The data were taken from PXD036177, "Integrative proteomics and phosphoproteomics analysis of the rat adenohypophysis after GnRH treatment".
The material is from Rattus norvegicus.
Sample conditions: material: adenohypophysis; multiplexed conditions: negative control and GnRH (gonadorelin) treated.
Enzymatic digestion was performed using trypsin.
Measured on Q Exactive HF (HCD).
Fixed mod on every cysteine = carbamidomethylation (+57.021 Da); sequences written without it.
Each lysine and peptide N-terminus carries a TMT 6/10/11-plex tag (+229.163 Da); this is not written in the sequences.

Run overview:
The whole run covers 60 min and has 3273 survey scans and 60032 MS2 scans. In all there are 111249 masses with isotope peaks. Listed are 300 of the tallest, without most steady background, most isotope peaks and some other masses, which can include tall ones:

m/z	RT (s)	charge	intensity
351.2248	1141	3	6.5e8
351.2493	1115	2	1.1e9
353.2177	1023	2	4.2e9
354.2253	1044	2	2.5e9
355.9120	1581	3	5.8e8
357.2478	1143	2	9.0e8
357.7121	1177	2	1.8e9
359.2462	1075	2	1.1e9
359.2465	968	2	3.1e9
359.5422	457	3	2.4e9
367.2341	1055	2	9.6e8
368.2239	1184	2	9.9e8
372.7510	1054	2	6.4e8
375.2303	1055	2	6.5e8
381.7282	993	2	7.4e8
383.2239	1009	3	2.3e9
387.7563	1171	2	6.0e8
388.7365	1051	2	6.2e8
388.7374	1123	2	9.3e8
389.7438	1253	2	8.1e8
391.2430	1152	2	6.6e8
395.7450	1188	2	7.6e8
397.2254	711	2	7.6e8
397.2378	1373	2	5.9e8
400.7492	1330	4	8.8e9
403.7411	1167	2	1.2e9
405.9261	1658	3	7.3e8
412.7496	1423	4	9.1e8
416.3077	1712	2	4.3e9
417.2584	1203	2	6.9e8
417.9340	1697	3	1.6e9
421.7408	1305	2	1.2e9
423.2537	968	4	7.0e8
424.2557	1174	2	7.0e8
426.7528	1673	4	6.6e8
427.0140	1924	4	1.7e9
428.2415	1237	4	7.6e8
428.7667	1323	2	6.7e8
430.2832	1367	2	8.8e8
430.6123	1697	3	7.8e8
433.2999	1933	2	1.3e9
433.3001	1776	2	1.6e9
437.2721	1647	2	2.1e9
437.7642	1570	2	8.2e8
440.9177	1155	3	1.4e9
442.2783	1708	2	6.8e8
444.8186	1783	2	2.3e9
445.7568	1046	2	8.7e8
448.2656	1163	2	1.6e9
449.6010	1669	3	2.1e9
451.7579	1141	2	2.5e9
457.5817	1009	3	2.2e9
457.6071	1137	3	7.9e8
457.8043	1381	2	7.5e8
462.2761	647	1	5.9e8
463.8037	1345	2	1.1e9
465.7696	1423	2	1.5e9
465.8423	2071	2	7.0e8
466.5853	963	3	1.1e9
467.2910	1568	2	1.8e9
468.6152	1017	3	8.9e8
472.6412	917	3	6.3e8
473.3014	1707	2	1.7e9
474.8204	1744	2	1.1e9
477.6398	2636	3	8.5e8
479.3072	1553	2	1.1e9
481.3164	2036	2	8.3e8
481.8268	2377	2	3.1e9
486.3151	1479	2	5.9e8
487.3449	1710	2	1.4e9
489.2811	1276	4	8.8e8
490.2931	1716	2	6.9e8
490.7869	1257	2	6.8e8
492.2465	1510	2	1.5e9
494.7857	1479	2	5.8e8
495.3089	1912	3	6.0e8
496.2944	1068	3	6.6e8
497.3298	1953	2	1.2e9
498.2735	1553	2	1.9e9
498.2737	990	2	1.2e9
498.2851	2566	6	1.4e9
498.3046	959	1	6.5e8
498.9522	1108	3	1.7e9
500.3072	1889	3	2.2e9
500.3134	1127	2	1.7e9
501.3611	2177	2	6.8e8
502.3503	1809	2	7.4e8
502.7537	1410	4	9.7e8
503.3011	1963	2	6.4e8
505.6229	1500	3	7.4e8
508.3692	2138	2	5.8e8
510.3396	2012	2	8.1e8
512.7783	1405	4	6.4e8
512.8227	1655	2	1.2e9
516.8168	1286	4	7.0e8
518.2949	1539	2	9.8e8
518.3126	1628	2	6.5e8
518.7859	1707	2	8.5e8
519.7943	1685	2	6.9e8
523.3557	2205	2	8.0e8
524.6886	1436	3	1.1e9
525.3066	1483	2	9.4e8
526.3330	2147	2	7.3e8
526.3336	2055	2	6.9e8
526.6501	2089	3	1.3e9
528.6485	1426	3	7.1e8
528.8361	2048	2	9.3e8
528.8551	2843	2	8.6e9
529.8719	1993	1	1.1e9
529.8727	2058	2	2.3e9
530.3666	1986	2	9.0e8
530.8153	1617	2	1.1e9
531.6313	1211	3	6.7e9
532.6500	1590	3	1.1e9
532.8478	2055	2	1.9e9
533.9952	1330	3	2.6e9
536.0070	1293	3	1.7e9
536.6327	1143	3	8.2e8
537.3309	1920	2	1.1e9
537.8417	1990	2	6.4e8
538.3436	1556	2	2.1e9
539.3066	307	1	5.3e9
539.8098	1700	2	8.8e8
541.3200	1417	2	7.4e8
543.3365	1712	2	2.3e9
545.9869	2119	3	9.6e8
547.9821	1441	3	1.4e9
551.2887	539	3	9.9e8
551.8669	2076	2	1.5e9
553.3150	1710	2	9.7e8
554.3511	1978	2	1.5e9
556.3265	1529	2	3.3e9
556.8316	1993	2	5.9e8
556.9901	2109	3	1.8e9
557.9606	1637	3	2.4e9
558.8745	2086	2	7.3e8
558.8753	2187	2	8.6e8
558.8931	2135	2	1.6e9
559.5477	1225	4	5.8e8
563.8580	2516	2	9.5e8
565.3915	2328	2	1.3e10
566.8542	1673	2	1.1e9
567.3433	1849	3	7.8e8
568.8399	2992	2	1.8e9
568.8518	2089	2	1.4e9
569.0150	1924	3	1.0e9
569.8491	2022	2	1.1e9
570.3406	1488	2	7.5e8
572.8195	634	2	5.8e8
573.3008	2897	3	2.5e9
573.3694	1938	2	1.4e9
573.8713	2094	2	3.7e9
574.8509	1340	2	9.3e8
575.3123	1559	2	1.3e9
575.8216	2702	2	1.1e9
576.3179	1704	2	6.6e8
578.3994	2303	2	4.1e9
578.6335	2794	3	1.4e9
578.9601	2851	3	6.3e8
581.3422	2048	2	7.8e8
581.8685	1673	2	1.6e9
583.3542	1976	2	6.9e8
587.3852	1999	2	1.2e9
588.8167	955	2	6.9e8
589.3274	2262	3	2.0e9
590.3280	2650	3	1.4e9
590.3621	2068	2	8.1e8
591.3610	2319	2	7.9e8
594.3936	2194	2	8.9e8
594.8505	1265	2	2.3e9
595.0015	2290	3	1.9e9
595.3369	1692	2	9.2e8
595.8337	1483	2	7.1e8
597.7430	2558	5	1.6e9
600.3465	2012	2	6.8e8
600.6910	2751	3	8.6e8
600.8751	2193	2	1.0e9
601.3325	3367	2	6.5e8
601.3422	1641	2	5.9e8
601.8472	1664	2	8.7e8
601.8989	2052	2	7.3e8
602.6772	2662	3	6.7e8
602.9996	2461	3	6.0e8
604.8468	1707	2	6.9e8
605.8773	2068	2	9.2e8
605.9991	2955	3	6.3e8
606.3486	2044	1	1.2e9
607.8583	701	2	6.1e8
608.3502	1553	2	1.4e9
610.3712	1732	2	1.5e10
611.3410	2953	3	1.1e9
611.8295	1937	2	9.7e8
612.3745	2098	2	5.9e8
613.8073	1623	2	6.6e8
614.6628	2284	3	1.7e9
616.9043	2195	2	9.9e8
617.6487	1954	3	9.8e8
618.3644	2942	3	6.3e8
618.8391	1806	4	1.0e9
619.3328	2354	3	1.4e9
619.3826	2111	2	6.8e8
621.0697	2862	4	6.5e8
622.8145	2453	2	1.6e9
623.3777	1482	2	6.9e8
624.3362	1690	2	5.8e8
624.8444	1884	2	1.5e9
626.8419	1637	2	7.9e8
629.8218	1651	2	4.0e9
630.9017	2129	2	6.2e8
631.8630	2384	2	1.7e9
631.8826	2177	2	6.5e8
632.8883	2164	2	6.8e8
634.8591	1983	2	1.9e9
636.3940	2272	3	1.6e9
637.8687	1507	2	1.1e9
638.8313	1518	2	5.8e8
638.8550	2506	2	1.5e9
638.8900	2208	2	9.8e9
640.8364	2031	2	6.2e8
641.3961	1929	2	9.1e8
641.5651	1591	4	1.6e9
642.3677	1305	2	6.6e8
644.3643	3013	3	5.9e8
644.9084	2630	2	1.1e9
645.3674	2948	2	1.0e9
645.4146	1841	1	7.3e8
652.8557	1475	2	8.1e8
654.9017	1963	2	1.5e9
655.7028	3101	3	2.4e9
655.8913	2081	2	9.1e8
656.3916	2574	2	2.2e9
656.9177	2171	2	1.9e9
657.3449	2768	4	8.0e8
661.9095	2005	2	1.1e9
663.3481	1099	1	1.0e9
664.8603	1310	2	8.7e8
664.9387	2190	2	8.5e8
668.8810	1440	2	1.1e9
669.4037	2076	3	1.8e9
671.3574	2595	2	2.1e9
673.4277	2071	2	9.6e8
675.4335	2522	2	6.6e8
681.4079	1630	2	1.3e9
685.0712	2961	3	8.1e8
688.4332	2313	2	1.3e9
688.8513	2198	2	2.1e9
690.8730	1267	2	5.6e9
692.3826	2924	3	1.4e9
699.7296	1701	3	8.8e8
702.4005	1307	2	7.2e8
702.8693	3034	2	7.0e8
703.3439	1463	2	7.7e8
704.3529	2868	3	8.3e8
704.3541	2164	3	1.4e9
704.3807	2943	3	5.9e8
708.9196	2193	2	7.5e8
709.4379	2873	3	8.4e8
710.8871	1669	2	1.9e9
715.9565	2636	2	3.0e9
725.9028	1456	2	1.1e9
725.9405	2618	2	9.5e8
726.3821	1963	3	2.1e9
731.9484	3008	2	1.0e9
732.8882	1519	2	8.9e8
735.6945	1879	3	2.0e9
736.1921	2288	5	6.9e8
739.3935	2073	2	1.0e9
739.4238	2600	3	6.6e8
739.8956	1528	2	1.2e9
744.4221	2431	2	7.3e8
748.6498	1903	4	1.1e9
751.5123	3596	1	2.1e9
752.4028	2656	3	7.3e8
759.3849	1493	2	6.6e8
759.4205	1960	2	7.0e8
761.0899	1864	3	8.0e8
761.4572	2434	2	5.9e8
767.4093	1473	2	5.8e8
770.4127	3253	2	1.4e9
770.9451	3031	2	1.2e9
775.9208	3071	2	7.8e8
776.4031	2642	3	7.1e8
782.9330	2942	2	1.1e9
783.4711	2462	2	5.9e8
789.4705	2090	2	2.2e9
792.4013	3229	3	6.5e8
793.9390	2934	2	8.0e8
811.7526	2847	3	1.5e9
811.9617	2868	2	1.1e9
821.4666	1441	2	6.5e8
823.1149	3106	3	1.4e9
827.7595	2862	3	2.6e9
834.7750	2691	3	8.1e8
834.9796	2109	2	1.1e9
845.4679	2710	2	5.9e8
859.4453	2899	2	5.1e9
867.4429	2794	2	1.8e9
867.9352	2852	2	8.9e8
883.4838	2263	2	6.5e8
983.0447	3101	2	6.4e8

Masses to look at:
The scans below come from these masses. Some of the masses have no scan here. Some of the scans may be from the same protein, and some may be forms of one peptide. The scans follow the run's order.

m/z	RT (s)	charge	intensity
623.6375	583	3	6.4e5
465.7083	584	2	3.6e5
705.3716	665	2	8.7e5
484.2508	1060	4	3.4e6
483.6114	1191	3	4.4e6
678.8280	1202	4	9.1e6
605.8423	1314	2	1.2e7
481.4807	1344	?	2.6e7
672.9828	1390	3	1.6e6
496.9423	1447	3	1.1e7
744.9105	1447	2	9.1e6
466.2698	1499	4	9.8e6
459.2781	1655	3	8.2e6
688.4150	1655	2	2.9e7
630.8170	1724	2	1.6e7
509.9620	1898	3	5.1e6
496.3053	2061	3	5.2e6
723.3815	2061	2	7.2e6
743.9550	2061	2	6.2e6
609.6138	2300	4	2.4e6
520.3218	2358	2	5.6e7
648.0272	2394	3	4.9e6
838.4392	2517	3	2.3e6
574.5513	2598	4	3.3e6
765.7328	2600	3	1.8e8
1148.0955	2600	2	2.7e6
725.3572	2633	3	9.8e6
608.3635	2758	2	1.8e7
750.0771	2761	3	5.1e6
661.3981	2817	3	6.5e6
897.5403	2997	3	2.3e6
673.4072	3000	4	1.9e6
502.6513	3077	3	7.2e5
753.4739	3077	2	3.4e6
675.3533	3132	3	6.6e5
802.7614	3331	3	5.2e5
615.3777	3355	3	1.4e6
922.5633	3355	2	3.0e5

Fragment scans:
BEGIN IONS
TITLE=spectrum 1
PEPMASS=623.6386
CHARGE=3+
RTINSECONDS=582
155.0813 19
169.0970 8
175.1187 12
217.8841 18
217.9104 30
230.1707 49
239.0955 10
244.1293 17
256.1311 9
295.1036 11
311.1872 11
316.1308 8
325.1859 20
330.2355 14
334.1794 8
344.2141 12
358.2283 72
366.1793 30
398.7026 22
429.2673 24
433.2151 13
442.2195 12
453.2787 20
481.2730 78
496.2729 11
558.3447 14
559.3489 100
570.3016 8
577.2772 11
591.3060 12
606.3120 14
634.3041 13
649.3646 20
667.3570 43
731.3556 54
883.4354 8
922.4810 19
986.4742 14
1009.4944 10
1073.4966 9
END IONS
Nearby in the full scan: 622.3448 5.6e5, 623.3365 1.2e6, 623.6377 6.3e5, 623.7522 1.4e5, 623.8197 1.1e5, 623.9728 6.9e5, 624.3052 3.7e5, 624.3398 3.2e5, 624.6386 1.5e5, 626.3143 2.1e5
Peptide candidates:
* NHPAM(ox)SPGTPGPTM(ox)GR 99%
From: AT-rich interaction domain 1B (Arid1b, A0ABK0M6J6)
Peak assignments:
b2 481.2730
y7 731.3556
tag ion 230.1707
y7-CH4SO 667.3570
y7++ 366.1793
b5++ 398.7026
a2 453.2787
b4 649.3646
b4++ 325.1859
y10-CH4SO 922.4810
y10 986.4742
b6-H2O++ 433.2151
y6 634.3041
b1 344.2141
y1 175.1187
b6++ 442.2195
y5 577.2772
internal PGT 256.1311
y11 1073.4966
y6-CH4SO 570.3016
y7-CH4SO++ 334.1794
internal PAM(ox) 316.1308
b6 883.4354

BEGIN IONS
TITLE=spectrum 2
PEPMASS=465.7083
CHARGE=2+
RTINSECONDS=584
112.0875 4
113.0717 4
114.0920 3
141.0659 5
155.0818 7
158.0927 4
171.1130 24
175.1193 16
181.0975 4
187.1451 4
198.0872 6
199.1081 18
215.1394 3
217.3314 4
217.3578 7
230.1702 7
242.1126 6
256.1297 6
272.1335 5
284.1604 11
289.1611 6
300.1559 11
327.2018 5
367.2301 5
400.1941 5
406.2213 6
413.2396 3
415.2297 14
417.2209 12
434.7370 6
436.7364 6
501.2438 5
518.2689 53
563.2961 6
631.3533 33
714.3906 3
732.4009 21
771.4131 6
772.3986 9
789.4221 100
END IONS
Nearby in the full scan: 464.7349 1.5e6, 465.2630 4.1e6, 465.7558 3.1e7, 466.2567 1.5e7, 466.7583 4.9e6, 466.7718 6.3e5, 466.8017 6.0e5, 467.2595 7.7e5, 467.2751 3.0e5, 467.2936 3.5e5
Peptide candidates: no peptide assigned

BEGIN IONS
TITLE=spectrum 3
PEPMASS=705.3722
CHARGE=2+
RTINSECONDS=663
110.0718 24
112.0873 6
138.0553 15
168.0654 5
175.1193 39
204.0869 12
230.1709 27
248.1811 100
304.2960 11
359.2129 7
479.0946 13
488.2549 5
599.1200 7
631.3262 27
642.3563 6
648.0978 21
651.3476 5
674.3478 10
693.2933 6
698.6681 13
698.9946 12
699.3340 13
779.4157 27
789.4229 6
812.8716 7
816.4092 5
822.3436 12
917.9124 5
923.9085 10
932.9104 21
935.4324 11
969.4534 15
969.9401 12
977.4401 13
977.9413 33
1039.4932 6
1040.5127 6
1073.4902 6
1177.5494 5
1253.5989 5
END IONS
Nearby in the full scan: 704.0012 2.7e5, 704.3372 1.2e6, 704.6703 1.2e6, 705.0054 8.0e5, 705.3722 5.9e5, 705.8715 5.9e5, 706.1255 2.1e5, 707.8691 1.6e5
Peptide candidates:
* ASQN(deam)QGPPQPR 65%
From: Melanoma-associated antigen D1 (Maged1, Q9ES73), if the peptide is right
Peak assignments:
y1 175.1193
y7 779.4157
tag ion 230.1709
b4 631.3262
imm(R-NH3) 112.0873
b6 816.4092

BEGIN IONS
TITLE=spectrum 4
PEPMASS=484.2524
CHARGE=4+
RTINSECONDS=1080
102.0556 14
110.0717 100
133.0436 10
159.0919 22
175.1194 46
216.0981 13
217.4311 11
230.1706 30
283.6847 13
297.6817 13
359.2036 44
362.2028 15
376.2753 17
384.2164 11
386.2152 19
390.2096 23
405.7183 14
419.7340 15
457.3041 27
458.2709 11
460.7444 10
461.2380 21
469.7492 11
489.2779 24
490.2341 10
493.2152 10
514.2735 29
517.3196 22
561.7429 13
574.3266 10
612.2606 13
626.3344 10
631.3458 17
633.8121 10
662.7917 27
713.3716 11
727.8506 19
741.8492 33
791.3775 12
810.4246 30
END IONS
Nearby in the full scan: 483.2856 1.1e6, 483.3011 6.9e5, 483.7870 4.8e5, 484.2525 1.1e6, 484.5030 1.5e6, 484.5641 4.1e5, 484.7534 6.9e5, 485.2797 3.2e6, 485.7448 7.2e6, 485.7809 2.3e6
Peptide candidates:
* INHESQWPSHVSQR 99%
From: AT-rich interaction domain 1B (Arid1b, A0ABK0M6J6)
Peak assignments:
imm(H) 110.0717
y1 175.1194
b5 810.4246
tag ion 230.1706
b2 457.3041
y4 489.2779
y3 390.2096
imm(W) 159.0919
b6-NH3++ 461.2380
b4++ 362.2028
b5++ 405.7183
imm(E) 102.0556
b3++ 297.6817
internal SQ 216.0981
b6++ 469.7492
y6 713.3716
y8-NH3++ 490.2341
y5 626.3344
b6-H2O++ 460.7444
Probable co-eluting peptide: ACLGCM(ox)GAGPGR, 3+, precursor 484.56. Ions: y4 386.2152, y6 514.2735, b4 631.3458, b5 791.3775

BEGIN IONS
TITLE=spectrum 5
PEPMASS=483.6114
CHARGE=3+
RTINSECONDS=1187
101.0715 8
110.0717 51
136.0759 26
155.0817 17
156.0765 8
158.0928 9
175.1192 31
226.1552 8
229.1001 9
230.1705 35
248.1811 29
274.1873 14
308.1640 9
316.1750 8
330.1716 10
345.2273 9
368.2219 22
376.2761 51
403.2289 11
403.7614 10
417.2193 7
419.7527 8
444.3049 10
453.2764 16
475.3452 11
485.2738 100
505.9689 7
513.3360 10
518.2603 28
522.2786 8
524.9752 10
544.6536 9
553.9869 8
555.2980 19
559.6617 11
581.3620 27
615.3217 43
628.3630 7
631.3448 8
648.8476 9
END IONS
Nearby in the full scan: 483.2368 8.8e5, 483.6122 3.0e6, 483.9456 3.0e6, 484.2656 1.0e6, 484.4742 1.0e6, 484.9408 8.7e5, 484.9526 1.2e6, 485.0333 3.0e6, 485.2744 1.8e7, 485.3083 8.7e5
Peptide candidates:
* LTHPGVPTAGGGR 99%
From: Trinucleotide repeat-containing gene 18 protein (Tnrc18, A0A8I6AKW0)
Peak assignments:
imm(H) 110.0717
y7 615.3217
tag ion 230.1705
y1 175.1192
b3 581.3620
b5++ 368.2219
b2 444.3049
y1-NH3 158.0928
y7++ 308.1640
y5 417.2193

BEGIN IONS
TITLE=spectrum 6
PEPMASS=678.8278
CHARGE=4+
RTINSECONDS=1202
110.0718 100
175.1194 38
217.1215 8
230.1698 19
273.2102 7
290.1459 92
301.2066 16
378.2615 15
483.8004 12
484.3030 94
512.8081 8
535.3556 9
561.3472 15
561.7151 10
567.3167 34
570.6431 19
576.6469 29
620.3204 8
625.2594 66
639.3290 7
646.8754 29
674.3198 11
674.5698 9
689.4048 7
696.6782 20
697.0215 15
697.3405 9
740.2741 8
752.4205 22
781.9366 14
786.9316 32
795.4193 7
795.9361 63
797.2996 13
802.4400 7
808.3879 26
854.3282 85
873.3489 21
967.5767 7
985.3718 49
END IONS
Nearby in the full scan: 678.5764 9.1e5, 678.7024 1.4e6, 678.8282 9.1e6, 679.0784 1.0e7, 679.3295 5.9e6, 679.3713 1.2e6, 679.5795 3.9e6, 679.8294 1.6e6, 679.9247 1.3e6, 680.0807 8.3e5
Peptide candidates:
* APKPDGPGGGPGGSHMGGN(deam)YGDDR 98%
From: RNA-binding protein FUS (Fus, F7FDP3)
Peak assignments:
imm(H) 110.0718
b5++ 484.3030
y2 290.1459
y8 854.3282
y5 625.2594
b14++ 795.9361
y9 985.3718
y1 175.1194
b14-H2O++ 786.9316
b10++ 646.8754
b15+++ 576.6469
b22+++ 808.3879
b13++ 752.4205
y19++ 873.3489
b19+++ 696.6782
tag ion 230.1698
b1 301.2066
b3++ 378.2615
b7++ 561.3472
y7 797.2996
parent-H2O++++ 674.3198
y10++ 561.7151
parent-NH3++++ 674.5698
b6++ 512.8081
b16+++ 620.3204
y6 740.2741
a1 273.2102
b17+++ 639.3290

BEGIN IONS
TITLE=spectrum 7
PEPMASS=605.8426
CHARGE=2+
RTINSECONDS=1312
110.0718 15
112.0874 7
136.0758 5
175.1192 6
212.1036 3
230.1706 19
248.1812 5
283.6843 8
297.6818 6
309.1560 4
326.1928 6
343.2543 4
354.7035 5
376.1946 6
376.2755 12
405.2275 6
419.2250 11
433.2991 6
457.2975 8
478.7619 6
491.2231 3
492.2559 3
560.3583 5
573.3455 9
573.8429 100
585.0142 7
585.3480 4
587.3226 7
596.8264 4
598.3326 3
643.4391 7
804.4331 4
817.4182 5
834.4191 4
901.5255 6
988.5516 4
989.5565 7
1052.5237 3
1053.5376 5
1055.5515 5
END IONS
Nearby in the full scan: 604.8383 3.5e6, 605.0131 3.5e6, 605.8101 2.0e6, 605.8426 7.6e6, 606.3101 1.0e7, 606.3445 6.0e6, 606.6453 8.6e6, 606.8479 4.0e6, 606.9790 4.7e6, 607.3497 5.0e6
Peptide candidates: unidentified

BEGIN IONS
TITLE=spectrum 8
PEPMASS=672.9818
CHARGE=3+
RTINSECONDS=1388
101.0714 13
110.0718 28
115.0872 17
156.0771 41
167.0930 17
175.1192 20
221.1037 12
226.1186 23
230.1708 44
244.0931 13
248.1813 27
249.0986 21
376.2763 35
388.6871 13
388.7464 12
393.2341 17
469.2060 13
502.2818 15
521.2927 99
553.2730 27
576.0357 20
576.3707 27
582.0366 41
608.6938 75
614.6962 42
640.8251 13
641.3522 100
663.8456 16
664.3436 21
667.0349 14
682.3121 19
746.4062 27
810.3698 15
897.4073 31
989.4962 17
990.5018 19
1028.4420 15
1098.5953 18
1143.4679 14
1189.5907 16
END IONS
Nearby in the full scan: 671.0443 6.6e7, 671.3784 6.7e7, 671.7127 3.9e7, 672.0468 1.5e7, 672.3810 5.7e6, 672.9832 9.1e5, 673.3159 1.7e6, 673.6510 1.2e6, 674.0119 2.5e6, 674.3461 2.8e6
Peptide candidates:
* YQPQQDMSQEGYGTR 99%
From: AT-rich interaction domain 1B (Arid1b, A0ABK0M6J6)
Peak assignments:
b2 521.2927
tag ion 230.1708
y8 897.4073
y5 553.2730
b4 746.4062
y1 175.1192
b6 iso1 990.5018
y6 682.3121
b6 989.4962
b1 393.2341
y7 810.3698
y9 1028.4420
y10 1143.4679
imm(Q) 101.0714
internal PQQD 469.2060

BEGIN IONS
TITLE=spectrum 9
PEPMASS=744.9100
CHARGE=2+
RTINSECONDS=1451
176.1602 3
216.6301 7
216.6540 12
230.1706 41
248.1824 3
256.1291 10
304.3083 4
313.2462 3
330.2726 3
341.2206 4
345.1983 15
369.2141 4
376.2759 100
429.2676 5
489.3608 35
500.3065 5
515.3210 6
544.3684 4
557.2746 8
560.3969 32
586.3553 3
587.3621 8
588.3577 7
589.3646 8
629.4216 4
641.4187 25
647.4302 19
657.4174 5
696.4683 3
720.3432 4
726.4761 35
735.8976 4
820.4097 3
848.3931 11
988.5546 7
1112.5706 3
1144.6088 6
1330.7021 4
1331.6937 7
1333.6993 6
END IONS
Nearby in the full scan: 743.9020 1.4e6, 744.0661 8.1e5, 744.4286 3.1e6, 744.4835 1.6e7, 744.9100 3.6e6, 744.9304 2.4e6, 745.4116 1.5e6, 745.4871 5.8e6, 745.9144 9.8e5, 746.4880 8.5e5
Peptide candidates:
* DPDYQPPAK 99%
From: Transcriptional repressor CTCF (Ctcf, Q9R1D1)
Peak assignments:
y1 376.2759
tag ion 230.1706
y4 641.4187
b1 345.1983
b5 848.3931
b3 557.2746
y8 1144.6088
parent-H2O++ 735.8976
y3 544.3684
b4 720.3432
a5 820.4097

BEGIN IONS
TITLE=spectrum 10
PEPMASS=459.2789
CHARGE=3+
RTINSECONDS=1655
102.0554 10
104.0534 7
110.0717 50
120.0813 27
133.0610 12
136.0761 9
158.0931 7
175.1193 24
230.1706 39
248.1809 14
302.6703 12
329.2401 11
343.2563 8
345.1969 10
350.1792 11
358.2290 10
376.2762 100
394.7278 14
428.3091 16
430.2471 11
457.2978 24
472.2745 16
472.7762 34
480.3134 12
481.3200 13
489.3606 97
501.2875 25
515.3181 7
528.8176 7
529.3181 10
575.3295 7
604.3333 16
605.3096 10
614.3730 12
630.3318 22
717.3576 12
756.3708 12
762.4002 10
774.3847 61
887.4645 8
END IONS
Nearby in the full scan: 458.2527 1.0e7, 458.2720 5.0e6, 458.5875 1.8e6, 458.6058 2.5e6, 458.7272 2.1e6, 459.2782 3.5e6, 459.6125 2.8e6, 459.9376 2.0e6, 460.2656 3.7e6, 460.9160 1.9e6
Peptide candidates:
* EAAESGIIK 99%
From: Protein MON2 homolog (Mon2, D3ZCG3)
Peak assignments:
y1 376.2762
y2 489.3606
b6 774.3847
tag ion 230.1706
b3 501.2875
b4 630.3318
b5 717.3576
b6-H2O 756.3708
b2 430.2471
imm(E) 102.0554
b7 887.4645

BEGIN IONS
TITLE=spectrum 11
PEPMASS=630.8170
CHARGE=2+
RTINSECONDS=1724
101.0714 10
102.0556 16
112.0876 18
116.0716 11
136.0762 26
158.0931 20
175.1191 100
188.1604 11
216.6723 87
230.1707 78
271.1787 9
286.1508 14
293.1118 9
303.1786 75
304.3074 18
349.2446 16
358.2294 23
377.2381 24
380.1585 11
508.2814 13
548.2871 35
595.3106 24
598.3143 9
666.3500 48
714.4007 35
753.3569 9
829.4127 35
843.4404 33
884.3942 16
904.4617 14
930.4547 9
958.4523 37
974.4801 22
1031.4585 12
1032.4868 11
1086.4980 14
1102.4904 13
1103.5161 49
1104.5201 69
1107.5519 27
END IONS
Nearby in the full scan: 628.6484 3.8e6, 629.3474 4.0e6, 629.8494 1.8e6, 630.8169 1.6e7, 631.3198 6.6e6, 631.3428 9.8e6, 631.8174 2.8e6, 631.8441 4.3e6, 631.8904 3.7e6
Peptide candidates:
* FMSAYEQR 99%
From: Splicing factor 3A subunit 2 (Sf3a2, Q6AXT8)
Peak assignments:
y1 175.1191
tag ion 230.1707
y2 303.1786
b4 666.3500
b6 958.4523
b5 829.4127
imm(Y) 136.0762
b1 377.2381
b3 595.3106
y1-NH3 158.0931
imm(R-NH3) 112.0876
a1 349.2446
y7 884.3942
imm(E) 102.0556
y2-NH3 286.1508
b7 1086.4980
b2 508.2814
imm(Q) 101.0714
a6 930.4547
y6 753.3569
internal YE 293.1118
Probable co-eluting peptide: QLQDEMLR, 2+, precursor 631.34. Ions: y4 548.2871, b4 714.4007, b5 843.4404, y7 904.4617, b6 974.4801

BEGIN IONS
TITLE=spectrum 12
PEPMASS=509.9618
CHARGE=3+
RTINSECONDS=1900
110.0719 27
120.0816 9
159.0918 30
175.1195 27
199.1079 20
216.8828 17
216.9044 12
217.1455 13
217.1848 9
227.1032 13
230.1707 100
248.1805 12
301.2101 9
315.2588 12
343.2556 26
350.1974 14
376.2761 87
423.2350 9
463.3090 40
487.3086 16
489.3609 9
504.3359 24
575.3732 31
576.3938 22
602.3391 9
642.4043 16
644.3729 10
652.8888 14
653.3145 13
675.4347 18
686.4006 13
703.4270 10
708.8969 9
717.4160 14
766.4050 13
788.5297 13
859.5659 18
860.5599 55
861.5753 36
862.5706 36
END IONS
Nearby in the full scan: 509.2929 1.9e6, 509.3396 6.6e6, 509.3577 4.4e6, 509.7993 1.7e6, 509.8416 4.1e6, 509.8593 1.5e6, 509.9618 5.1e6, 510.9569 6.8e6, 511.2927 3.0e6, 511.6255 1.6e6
Peptide candidates:
* HNN(deam)GIWISK 80%
* HN(deam)NGIWISK 20%
The doubt is over which residue is modified.
From: Tudor domain-containing protein 7 (Tdrd7, Q9R1R4)
Peak assignments for the first candidate:
tag ion 230.1707
y1 376.2761
y2 463.3090
imm(W) 159.0918
imm(H) 110.0719
y3 576.3938
b4 653.3145
b5 766.4050

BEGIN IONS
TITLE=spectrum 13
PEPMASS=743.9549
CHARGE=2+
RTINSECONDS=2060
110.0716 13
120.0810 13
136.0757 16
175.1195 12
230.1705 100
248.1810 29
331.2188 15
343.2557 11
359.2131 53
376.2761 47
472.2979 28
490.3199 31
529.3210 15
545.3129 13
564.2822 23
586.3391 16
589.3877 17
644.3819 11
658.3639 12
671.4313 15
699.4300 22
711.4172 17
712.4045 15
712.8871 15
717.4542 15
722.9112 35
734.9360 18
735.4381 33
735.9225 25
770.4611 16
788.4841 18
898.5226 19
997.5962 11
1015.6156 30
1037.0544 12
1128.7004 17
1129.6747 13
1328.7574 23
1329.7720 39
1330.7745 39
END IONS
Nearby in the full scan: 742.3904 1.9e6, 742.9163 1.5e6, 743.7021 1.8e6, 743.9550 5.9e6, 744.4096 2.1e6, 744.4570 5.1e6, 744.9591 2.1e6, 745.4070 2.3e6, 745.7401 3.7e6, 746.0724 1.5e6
Peptide candidates:
* EIGGLAQVNK 99%
From: AT-rich interaction domain 1B (Arid1b, A0ABK0M6J6)
Peak assignments:
tag ion 230.1705
b1 359.2131
y1 376.2761
parent-NH3++ 735.4381
y2 490.3199
y8 1015.6156
b2 472.2979
b5 699.4300
b7 898.5226
y5 788.4841
y9 1128.7004
y3 589.3877
b4 586.3391
b6 770.4611
y4 717.4542
a1 331.2188
b3 529.3210
a5 671.4313
b8 997.5962

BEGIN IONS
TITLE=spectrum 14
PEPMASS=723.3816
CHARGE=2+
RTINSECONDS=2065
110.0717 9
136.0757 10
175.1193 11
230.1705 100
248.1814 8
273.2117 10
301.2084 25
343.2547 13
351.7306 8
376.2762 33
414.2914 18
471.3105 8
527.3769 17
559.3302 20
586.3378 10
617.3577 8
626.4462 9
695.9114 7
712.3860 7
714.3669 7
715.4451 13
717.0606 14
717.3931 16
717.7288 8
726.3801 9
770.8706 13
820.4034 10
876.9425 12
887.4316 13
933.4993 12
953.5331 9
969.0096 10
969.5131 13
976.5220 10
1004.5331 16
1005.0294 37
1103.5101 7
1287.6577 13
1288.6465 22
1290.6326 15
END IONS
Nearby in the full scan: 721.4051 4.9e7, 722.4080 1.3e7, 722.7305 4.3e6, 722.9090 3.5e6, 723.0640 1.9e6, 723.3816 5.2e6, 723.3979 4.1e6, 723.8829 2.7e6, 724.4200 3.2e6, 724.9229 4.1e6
Peptide candidates: none found

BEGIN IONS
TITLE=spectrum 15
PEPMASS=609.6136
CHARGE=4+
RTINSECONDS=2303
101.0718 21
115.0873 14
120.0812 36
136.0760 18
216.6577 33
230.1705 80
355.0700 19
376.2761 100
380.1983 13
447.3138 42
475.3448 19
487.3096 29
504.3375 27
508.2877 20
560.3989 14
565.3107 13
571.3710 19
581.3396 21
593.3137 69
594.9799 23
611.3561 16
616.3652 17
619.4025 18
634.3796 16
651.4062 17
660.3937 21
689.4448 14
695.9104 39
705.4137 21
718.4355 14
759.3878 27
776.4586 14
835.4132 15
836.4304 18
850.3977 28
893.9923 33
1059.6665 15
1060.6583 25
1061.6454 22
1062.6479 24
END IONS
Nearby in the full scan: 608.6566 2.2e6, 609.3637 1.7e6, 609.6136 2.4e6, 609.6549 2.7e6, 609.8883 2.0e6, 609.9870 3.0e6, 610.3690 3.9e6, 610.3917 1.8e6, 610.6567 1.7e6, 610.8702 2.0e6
Peptide candidates:
* KINDQYVAVQGAELAK selected as M+1 90%
From: Transmembrane protein 168 (Tmem168, Q5PQM0)
Peak assignments:
y1 376.2761
tag ion 230.1705
y2 447.3138
b8++ 695.9104
b7++ 660.3937
imm(Q) 101.0718
imm(Y) 136.0760
y4 689.4448
y3 560.3989

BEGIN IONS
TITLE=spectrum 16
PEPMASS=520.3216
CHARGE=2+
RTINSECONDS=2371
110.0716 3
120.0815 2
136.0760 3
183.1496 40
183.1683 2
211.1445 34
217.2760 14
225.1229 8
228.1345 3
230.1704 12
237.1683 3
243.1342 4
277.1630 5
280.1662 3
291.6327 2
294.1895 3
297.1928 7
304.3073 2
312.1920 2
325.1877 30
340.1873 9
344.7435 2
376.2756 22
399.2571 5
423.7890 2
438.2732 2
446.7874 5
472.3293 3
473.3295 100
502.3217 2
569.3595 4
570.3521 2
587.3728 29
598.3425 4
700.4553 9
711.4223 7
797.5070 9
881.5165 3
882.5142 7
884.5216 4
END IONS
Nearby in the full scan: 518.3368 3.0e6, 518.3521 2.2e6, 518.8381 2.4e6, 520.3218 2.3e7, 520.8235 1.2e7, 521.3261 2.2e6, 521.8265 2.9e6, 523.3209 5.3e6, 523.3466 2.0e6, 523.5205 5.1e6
Peptide candidates: no peptide assigned

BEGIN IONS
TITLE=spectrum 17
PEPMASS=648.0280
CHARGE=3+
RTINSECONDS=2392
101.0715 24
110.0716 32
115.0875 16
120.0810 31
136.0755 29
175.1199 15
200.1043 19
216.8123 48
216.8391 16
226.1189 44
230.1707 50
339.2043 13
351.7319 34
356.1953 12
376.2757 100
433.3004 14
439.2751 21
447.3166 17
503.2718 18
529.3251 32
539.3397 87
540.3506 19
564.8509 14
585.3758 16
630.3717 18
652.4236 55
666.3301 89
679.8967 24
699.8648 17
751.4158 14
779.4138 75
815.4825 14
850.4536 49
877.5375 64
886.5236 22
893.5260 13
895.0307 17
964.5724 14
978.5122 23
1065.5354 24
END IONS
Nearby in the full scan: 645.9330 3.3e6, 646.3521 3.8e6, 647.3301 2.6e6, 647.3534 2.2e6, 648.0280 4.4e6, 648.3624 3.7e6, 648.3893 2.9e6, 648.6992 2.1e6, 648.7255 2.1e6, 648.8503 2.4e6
Peptide candidates:
* SN(deam)AYLAQSPQLYK 95%
From: Aspartate--tRNA ligase, cytoplasmic (Dars1, P15178)
Peak assignments:
y1 376.2757
b4 666.3301
y2 539.3397
b5 779.4138
y5 877.5375
y3 652.4236
tag ion 230.1707
b6 850.4536
internal PQ 226.1189
imm(Y) 136.0755
b8 1065.5354
imm(Q) 101.0715
b7 978.5122
y5++ 439.2751
internal AQ 200.1043
b3 503.2718
y9-NH3++ 630.3717
a5 751.4158
y6 964.5724
internal PQL 339.2043

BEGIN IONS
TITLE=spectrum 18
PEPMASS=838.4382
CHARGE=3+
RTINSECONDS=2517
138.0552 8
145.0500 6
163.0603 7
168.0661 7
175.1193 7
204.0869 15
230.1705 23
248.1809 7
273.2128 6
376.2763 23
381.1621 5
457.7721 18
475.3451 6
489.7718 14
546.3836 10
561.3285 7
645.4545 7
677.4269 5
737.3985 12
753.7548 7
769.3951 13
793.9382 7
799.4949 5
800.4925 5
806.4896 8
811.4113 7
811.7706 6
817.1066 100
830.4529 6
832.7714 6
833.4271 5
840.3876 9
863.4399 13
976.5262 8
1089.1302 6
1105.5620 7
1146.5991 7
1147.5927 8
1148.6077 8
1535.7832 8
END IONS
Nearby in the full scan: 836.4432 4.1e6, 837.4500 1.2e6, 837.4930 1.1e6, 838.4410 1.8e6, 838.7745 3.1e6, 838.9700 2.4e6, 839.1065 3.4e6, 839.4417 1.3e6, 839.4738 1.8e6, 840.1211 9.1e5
Peptide candidates:
* M(ox)KEDTESLEIFQNEVAR 90%
From: Endoplasmic reticulum resident protein 44 (Erp44, A6KJF6)
Peak assignments:
parent-CH4SO+++ 817.1066
tag ion 230.1705
b4++ 489.7718
b9++ 769.3951
y7 863.4399
y8 976.5262
y13 1535.7832
y9 1105.5620
y1 175.1193
parent-NH3+++ 832.7714

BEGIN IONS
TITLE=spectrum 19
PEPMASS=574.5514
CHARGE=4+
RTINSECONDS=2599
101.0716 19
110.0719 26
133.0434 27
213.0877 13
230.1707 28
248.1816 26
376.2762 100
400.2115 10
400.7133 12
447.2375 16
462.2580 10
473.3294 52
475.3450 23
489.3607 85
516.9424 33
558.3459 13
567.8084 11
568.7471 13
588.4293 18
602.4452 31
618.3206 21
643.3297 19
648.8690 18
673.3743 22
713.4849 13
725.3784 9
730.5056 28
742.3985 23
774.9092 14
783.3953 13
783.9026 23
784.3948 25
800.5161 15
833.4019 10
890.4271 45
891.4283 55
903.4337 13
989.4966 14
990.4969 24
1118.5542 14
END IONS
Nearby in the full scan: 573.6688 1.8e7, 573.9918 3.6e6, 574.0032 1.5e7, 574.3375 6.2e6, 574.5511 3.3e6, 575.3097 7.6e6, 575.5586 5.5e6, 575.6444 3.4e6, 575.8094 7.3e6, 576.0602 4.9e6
Peptide candidates:
* SNPVHEIQSLDEVTNLDR 60%
From: Endoplasmic reticulum resident protein 44 (Erp44, A6KJF6), if the peptide is right
Peak assignments:
tag ion 230.1707
imm(H) 110.0719
y5 618.3206
imm(Q) 101.0716
b6++ 447.2375
b8++ 567.8084
b11++ 725.3784

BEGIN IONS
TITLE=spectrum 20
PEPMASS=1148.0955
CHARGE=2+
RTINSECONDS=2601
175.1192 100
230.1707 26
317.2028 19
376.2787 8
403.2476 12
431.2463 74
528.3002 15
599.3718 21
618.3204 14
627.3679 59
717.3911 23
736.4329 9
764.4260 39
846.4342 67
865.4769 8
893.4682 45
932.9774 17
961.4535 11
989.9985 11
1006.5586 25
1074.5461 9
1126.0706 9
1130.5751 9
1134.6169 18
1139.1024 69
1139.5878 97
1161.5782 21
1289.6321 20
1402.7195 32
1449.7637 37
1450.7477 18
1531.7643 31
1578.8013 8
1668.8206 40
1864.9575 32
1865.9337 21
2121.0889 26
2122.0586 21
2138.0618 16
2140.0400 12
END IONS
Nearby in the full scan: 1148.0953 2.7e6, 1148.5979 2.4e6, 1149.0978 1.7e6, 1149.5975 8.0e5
Peptide candidates:
* SNPVHEIQSLDEVTNLDR 99%
From: Endoplasmic reticulum resident protein 44 (Erp44, A6KJF6)
Peak assignments:
y1 175.1192
parent-NH3++ 1139.5878
b2 431.2463
y7 846.4342
b4 627.3679
b6 893.4682
y14 1668.8206
b5 764.4260
b11 1449.7637
y16 1864.9575
y12 1402.7195
y13 1531.7643
b17 2121.0889
tag ion 230.1707
b7 1006.5586
y6 717.3911
a4 599.3718
y10 1161.5782
y11 1289.6321
b1 317.2028
b8 1134.6169
y16++ 932.9774
b3 528.3002
y5 618.3204
a2 403.2476
y8 961.4535
y17++ 989.9985
a5 736.4329
y9 1074.5461
b12 1578.8013
a6 865.4769

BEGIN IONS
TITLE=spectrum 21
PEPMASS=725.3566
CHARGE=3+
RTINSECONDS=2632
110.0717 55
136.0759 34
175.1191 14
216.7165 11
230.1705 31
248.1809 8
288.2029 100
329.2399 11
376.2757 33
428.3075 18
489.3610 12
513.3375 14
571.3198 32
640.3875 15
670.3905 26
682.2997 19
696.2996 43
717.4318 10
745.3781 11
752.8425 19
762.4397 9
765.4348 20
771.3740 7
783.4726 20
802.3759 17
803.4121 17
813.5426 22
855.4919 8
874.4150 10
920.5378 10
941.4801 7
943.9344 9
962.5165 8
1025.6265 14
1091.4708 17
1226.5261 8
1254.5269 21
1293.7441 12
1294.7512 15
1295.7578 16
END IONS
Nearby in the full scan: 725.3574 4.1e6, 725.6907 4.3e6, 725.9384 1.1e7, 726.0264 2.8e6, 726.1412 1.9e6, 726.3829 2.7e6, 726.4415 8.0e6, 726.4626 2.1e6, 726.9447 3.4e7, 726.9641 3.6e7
Peptide candidates:
* EAWEECGYHLVPADLR 99%
From: Uridine diphosphate glucose pyrophosphatase NUDT14 (Nudt14, D4A1D4)
Peak assignments:
y2 288.2029
imm(H) 110.0717
b9++ 696.2996
imm(Y) 136.0759
y5 571.3198
tag ion 230.1705
y6 670.3905
b8 1254.5269
y7 783.4726
b10++ 752.8425
b11++ 802.3759
b7 1091.4708
y1 175.1191
b4 745.3781
b5 874.4150
y8 920.5378
b14++ 943.9344

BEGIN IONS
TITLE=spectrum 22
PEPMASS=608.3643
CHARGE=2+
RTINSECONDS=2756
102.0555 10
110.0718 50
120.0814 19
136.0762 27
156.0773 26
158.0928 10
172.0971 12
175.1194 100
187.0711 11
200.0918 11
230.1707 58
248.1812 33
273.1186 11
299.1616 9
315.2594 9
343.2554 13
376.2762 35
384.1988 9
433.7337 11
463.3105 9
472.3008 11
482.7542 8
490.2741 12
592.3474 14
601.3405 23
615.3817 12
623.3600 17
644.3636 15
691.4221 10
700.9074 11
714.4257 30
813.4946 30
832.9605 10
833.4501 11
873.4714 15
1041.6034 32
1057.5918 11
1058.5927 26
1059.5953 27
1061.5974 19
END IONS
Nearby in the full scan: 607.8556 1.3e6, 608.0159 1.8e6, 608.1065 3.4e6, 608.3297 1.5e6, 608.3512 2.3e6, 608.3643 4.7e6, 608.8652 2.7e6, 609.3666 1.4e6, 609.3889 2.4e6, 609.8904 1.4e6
Peptide candidates:
* LEELVLDR 99%
From: F-box/LRR-repeat protein 16 (Fbxl16, Q5MJ12)
Peak assignments:
y1 175.1194
tag ion 230.1707
b7 1041.6034
b5 813.4946
b4 714.4257
b3 601.3405
y7 873.4714
b1 343.2554
y5 615.3817
y2-NH3 273.1186
b2 472.3008
y1-NH3 158.0928
imm(E) 102.0555
a1 315.2594

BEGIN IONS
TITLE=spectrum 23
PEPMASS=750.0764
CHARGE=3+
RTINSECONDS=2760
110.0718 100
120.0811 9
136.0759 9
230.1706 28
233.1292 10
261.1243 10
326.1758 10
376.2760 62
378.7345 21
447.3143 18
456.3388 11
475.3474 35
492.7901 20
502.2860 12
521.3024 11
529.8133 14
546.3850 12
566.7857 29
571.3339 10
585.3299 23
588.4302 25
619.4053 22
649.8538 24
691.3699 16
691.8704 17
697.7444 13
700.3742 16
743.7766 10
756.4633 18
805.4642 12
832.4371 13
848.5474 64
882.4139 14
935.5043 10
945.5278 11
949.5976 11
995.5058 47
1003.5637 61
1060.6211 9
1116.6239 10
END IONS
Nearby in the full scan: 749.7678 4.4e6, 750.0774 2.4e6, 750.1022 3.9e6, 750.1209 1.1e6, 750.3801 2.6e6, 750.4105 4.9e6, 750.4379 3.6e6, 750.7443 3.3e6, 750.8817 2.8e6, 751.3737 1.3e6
Peptide candidates:
* WSDYTLHLPTGSDVAK 99%
From: Transmembrane protein 168 (Tmem168, Q5PQM0)
Peak assignments:
imm(H) 110.0718
y1 376.2760
y8 1003.5637
b6 995.5058
b7++ 566.7857
tag ion 230.1706
y2 447.3143
b5 882.4139
y3 546.3850
y6 805.4642
y8++ 502.2860
imm(Y) 136.0759

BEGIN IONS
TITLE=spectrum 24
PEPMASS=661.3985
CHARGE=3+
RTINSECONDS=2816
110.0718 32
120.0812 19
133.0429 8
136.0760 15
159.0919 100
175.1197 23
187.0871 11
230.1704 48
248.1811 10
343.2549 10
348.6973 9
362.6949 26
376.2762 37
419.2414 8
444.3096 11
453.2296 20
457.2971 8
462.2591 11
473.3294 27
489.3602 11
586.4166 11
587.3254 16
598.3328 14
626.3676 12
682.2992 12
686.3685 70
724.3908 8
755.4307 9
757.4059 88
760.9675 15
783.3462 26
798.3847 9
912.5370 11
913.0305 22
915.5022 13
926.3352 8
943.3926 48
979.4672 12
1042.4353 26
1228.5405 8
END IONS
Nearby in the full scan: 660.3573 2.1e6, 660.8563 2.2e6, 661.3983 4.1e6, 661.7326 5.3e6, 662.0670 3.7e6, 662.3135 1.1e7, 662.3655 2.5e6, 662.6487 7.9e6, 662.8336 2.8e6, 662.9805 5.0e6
Peptide candidates:
* TMPFFLEGKPK 90%
From: Tudor domain-containing protein 7 (Tdrd7, Q9R1R4)
Peak assignments:
tag ion 230.1704
y1 376.2762
y2 473.3294
imm(F) 120.0812
y9++ 760.9675
b2 462.2591
y4++ 444.3096
b9++ 755.4307

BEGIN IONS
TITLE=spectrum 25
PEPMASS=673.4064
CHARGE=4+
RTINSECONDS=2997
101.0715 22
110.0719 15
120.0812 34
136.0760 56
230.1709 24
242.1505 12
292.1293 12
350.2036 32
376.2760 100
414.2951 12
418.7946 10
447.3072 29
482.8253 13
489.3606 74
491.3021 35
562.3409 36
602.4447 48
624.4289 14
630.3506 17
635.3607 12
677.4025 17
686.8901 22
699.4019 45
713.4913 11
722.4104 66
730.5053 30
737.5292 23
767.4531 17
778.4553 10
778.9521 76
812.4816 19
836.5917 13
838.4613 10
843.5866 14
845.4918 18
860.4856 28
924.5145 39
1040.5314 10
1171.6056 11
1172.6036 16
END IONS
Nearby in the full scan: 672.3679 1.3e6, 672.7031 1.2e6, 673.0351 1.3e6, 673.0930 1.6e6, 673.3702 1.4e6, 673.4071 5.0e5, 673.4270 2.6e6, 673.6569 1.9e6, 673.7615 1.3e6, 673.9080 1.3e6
Peptide candidates:
* LEN(deam)GKEELALYQIQLLK 90%
From: Bifunctional coenzyme A synthase (Coasy, Q5XIA5)
Peak assignments:
y1 376.2760
b10++ 778.9521
y2 489.3606
b9++ 722.4104
imm(Y) 136.0760
y3 602.4447
b12++ 924.5145
y4 730.5053
b11++ 860.4856
tag ion 230.1709
imm(Q) 101.0715
b8++ 686.8901
b7++ 630.3506
y5 843.5866
internal YQ 292.1293
internal QI 242.1505

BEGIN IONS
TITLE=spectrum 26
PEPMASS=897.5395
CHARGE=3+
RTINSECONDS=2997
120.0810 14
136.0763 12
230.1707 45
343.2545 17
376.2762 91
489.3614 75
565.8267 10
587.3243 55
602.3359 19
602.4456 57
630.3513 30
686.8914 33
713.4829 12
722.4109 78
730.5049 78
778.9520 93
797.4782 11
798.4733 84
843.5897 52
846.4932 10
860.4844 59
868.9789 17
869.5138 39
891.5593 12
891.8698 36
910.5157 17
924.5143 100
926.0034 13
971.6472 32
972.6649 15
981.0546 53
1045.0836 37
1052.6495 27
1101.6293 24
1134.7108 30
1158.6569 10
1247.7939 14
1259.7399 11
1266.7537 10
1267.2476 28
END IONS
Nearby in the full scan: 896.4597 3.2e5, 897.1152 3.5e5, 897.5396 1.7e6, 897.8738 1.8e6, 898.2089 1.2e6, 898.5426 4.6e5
Same neutral mass as scan 25, at another charge and at about the same time. Shared peaks include that scan's b10++, b11++, b12++, y1, y2, y3, y4 and y5.
Peptide candidates:
* LEN(deam)GKEELALYQIQLLK 98%
From: Bifunctional coenzyme A synthase (Coasy, Q5XIA5)
Peak assignments:
b12++ 924.5143
b10++ 778.9520
y1 376.2762
b9++ 722.4109
y4 730.5049
y2 489.3614
b11++ 860.4844
y3 602.4456
b3 587.3243
b13++ 981.0546
y5 843.5897
tag ion 230.1707
b14++ 1045.0836
parent-NH3+++ 891.8698
b8++ 686.8914
y6 971.6472
y7 1134.7108
b7++ 630.3513
y14++ 1052.6495
b15++ 1101.6293
b1 343.2545
y8 1247.7939
imm(Y) 136.0763
y4-NH3 713.4829
b6++ 565.8267

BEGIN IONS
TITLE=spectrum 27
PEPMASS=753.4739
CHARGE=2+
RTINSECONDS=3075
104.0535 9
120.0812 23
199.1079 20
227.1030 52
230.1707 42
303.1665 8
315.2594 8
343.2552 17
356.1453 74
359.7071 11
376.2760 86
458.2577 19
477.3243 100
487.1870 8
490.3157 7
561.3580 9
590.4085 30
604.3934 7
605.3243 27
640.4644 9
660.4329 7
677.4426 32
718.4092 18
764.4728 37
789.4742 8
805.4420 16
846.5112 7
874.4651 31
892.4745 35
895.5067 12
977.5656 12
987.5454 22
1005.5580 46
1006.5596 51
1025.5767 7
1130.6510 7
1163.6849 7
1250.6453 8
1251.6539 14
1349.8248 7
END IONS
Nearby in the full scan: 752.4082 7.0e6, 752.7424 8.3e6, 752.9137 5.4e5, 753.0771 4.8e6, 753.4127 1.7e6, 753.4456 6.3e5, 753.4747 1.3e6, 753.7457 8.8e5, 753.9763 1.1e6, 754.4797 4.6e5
Peptide candidates:
* IFAVEILDK 99%
From: Tudor domain-containing protein 7 (Tdrd7, Q9R1R4)
Peak assignments:
y1 376.2760
tag ion 230.1707
imm(F) 120.0812
b1 343.2552
b3 561.3580
a1 315.2594
b5 789.4742
b8 1130.6510
b2 490.3157
y5 846.5112
y8 1163.6849
y3 604.3934
b4 660.4329

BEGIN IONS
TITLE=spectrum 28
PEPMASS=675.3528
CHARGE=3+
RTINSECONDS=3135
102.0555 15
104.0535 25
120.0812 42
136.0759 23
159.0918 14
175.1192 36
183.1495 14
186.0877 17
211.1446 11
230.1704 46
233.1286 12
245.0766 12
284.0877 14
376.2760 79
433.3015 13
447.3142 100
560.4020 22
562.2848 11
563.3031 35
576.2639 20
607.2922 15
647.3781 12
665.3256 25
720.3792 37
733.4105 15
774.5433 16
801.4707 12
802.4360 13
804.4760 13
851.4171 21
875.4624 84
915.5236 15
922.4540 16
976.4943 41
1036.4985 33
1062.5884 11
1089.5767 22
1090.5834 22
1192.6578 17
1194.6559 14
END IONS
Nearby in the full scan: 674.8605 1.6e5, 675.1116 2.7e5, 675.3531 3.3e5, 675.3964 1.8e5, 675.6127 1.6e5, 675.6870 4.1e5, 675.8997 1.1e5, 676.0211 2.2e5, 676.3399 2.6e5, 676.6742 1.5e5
Peptide candidates:
* FDDLMANIPLPEYTR 99%
From: Lysine-specific demethylase 3A (Kdm3a, Q63679)
Peak assignments:
y7 875.4624
tag ion 230.1704
imm(F) 120.0812
b4 720.3792
y1 175.1192
b7 1036.4985
imm(M) 104.0535
y5 665.3256
imm(Y) 136.0759
b5 851.4171
b6 922.4540
imm(E) 102.0555
b3 607.2922
Probable co-eluting peptide: DAFLGQDLPYTEEALDEIAK, 4+, precursor 674.86. Ions: y1 376.2760, y2 447.3142, b3 563.3031, b5 733.4105, b7 976.4943, b8 1089.5767

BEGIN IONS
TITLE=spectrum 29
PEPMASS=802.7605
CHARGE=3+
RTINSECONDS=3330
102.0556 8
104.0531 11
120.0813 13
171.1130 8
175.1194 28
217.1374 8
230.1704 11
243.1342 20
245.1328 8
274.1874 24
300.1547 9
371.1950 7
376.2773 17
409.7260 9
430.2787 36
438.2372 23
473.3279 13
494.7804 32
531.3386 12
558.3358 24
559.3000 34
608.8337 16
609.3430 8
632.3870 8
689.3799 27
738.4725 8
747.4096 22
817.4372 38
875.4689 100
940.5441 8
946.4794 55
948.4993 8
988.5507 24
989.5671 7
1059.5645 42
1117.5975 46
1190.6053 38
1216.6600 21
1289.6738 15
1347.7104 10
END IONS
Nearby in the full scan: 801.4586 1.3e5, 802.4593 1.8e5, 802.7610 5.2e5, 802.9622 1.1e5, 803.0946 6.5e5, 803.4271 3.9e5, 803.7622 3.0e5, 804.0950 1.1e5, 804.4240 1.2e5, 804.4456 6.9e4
Peptide candidates:
* STITDAGLEVMLEQMQGVVR 99%
From: F-box/LRR-repeat protein 16 (Fbxl16, Q5MJ12)
Peak assignments:
b7 875.4689
y8 946.4794
b9 1117.5975
y9 1059.5645
y7 817.4372
y10 1190.6053
y4 430.2787
y1 175.1194
y6 689.3799
y2 274.1874
b8 988.5507
y5 558.3358
b5 747.4096
b10 1216.6600
internal LE 243.1342
y11 1289.6738
b3 531.3386
tag ion 230.1704
imm(M) 104.0531
b11 1347.7104
internal GLE 300.1547
internal GL 171.1130
internal ML-CO 217.1374
internal ML 245.1328
imm(E) 102.0556
b4 632.3870
internal LEQ 371.1950

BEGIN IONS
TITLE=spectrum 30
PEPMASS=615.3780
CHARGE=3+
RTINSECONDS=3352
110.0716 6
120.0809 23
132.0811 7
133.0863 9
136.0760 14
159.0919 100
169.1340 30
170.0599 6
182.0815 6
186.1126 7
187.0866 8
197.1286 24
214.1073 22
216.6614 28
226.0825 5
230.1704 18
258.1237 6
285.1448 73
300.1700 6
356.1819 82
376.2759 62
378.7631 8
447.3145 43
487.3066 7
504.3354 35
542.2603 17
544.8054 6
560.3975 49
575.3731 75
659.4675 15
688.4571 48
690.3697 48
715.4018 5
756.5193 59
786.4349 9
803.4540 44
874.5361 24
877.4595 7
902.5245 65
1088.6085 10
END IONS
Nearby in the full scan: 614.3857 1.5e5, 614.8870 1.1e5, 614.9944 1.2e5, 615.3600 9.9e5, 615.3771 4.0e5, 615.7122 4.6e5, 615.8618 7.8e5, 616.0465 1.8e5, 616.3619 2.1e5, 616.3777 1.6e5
Peptide candidates:
* MLTDIVWPVIAK 99%
From: Bifunctional coenzyme A synthase (Coasy, Q5XIA5)
Peak assignments:
imm(W) 159.0919
b6 902.5245
y1 376.2759
y5 756.5193
y3 560.3975
b4 690.3697
b5 803.4540
y2 447.3145
internal PV-CO 169.1340
internal PV 197.1286
tag ion 230.1704
y4 659.4675
b7 1088.6085
y5++ 378.7631

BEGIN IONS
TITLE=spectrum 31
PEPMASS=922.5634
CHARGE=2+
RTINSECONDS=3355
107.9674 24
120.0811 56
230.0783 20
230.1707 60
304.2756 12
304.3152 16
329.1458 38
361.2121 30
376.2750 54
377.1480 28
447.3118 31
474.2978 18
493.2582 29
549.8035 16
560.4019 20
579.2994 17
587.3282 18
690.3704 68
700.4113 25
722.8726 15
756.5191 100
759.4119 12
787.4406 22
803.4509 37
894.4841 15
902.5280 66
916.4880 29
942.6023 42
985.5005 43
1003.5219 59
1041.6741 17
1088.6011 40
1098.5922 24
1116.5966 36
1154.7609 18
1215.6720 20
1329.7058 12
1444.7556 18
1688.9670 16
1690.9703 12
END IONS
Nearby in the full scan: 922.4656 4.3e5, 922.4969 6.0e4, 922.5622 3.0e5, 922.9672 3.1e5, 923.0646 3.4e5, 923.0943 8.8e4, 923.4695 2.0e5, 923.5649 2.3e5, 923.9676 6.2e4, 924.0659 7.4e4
The same neutral mass as scan 30, in a different charge state and at about the same time. Recurring here: that scan's b4, b5, b6, b7, y1, y2, y3 and y5.
Peptide candidates:
* MLTDIVWPVIAK 99%
From: Bifunctional coenzyme A synthase (Coasy, Q5XIA5)
Peak assignments:
y5 756.5191
b4 690.3704
b6 902.5280
tag ion 230.1707
y1 376.2750
y6 942.6023
b7 1088.6011
b5 803.4509
y2 447.3118
b1 361.2121
y3 560.4019
y8 1154.7609
b2 474.2978
y7 1041.6741

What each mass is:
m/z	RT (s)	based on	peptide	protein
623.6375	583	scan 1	NHPAM(ox)SPGTPGPTM(ox)GR	Arid1b
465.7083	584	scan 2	unassigned	-
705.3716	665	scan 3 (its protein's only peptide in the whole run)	ASQN(deam)QGPPQPR (uncertain)	Maged1, if the peptide is right (rests on one peptide)
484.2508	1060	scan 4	INHESQWPSHVSQR	Arid1b
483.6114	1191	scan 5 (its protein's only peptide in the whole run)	LTHPGVPTAGGGR	Tnrc18 (rests on one peptide)
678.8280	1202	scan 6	APKPDGPGGGPGGSHMGGN(deam)YGDDR	Fus
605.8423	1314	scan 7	unassigned	-
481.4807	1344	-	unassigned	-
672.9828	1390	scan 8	YQPQQDMSQEGYGTR	Arid1b
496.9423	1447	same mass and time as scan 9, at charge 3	DPDYQPPAK	Ctcf
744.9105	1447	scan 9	DPDYQPPAK	Ctcf
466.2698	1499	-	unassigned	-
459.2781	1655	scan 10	EAAESGIIK	Mon2
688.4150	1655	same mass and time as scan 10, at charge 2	EAAESGIIK	Mon2
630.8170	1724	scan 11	FMSAYEQR	Sf3a2
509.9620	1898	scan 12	HNN(deam)GIWISK (site uncertain)	Tdrd7
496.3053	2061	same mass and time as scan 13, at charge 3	EIGGLAQVNK	Arid1b
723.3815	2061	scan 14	unassigned	-
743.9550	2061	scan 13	EIGGLAQVNK	Arid1b
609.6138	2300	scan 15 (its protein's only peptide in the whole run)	KINDQYVAVQGAELAK selected as M+1	Tmem168 (rests on one peptide)
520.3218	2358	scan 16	unassigned	-
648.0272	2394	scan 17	SN(deam)AYLAQSPQLYK	Dars1
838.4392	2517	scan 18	M(ox)KEDTESLEIFQNEVAR	Erp44
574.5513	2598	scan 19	SNPVHEIQSLDEVTNLDR (uncertain)	Erp44, if the peptide is right
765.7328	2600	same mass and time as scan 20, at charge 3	SNPVHEIQSLDEVTNLDR	Erp44
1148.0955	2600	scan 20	SNPVHEIQSLDEVTNLDR	Erp44
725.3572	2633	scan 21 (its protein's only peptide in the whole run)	EAWEECGYHLVPADLR	Nudt14 (rests on one peptide)
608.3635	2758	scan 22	LEELVLDR	Fbxl16
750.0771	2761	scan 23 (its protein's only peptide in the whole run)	WSDYTLHLPTGSDVAK	Tmem168 (rests on one peptide)
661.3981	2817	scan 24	TMPFFLEGKPK	Tdrd7
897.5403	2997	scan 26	LEN(deam)GKEELALYQIQLLK	Coasy
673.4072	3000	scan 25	LEN(deam)GKEELALYQIQLLK	Coasy
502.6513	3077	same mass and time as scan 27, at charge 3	IFAVEILDK	Tdrd7
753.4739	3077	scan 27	IFAVEILDK	Tdrd7
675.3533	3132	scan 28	FDDLMANIPLPEYTR	Kdm3a
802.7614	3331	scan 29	STITDAGLEVMLEQMQGVVR	Fbxl16
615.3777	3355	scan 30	MLTDIVWPVIAK	Coasy
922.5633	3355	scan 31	MLTDIVWPVIAK	Coasy

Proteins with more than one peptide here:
- Scans 1, 4, 8 and 13: 4 peptides of AT-rich interaction domain 1B (Arid1b, A0ABK0M6J6). These scans cover residues 573-588, 701-715, 1225-1234 and 1622-1635 of its 2375 residues.
- Scans 12, 24 and 27: 3 peptides of Tudor domain-containing protein 7 (Tdrd7, Q9R1R4). These scans cover residues 110-120, 264-272 and 618-626 of its 1113 residues.
- Scans 15 and 23: 2 peptides of Transmembrane protein 168 (Tmem168, Q5PQM0). These scans cover residues 558-573 and 622-637 of its 697 residues.
- Scans 18 and 20: 2 peptides of Endoplasmic reticulum resident protein 44 (Erp44, A6KJF6). These scans cover residues 141-158 and 269-285 of its 406 residues. Scan 19 may belong here too.
- Scans 22 and 29: 2 peptides of F-box/LRR-repeat protein 16 (Fbxl16, Q5MJ12). These scans cover residues 203-222 and 374-381 of its 479 residues.
- Scans 25, 26, 30 and 31: 2 peptides of Bifunctional coenzyme A synthase (Coasy, Q5XIA5). These scans cover residues 302-318 and 438-449 of its 563 residues.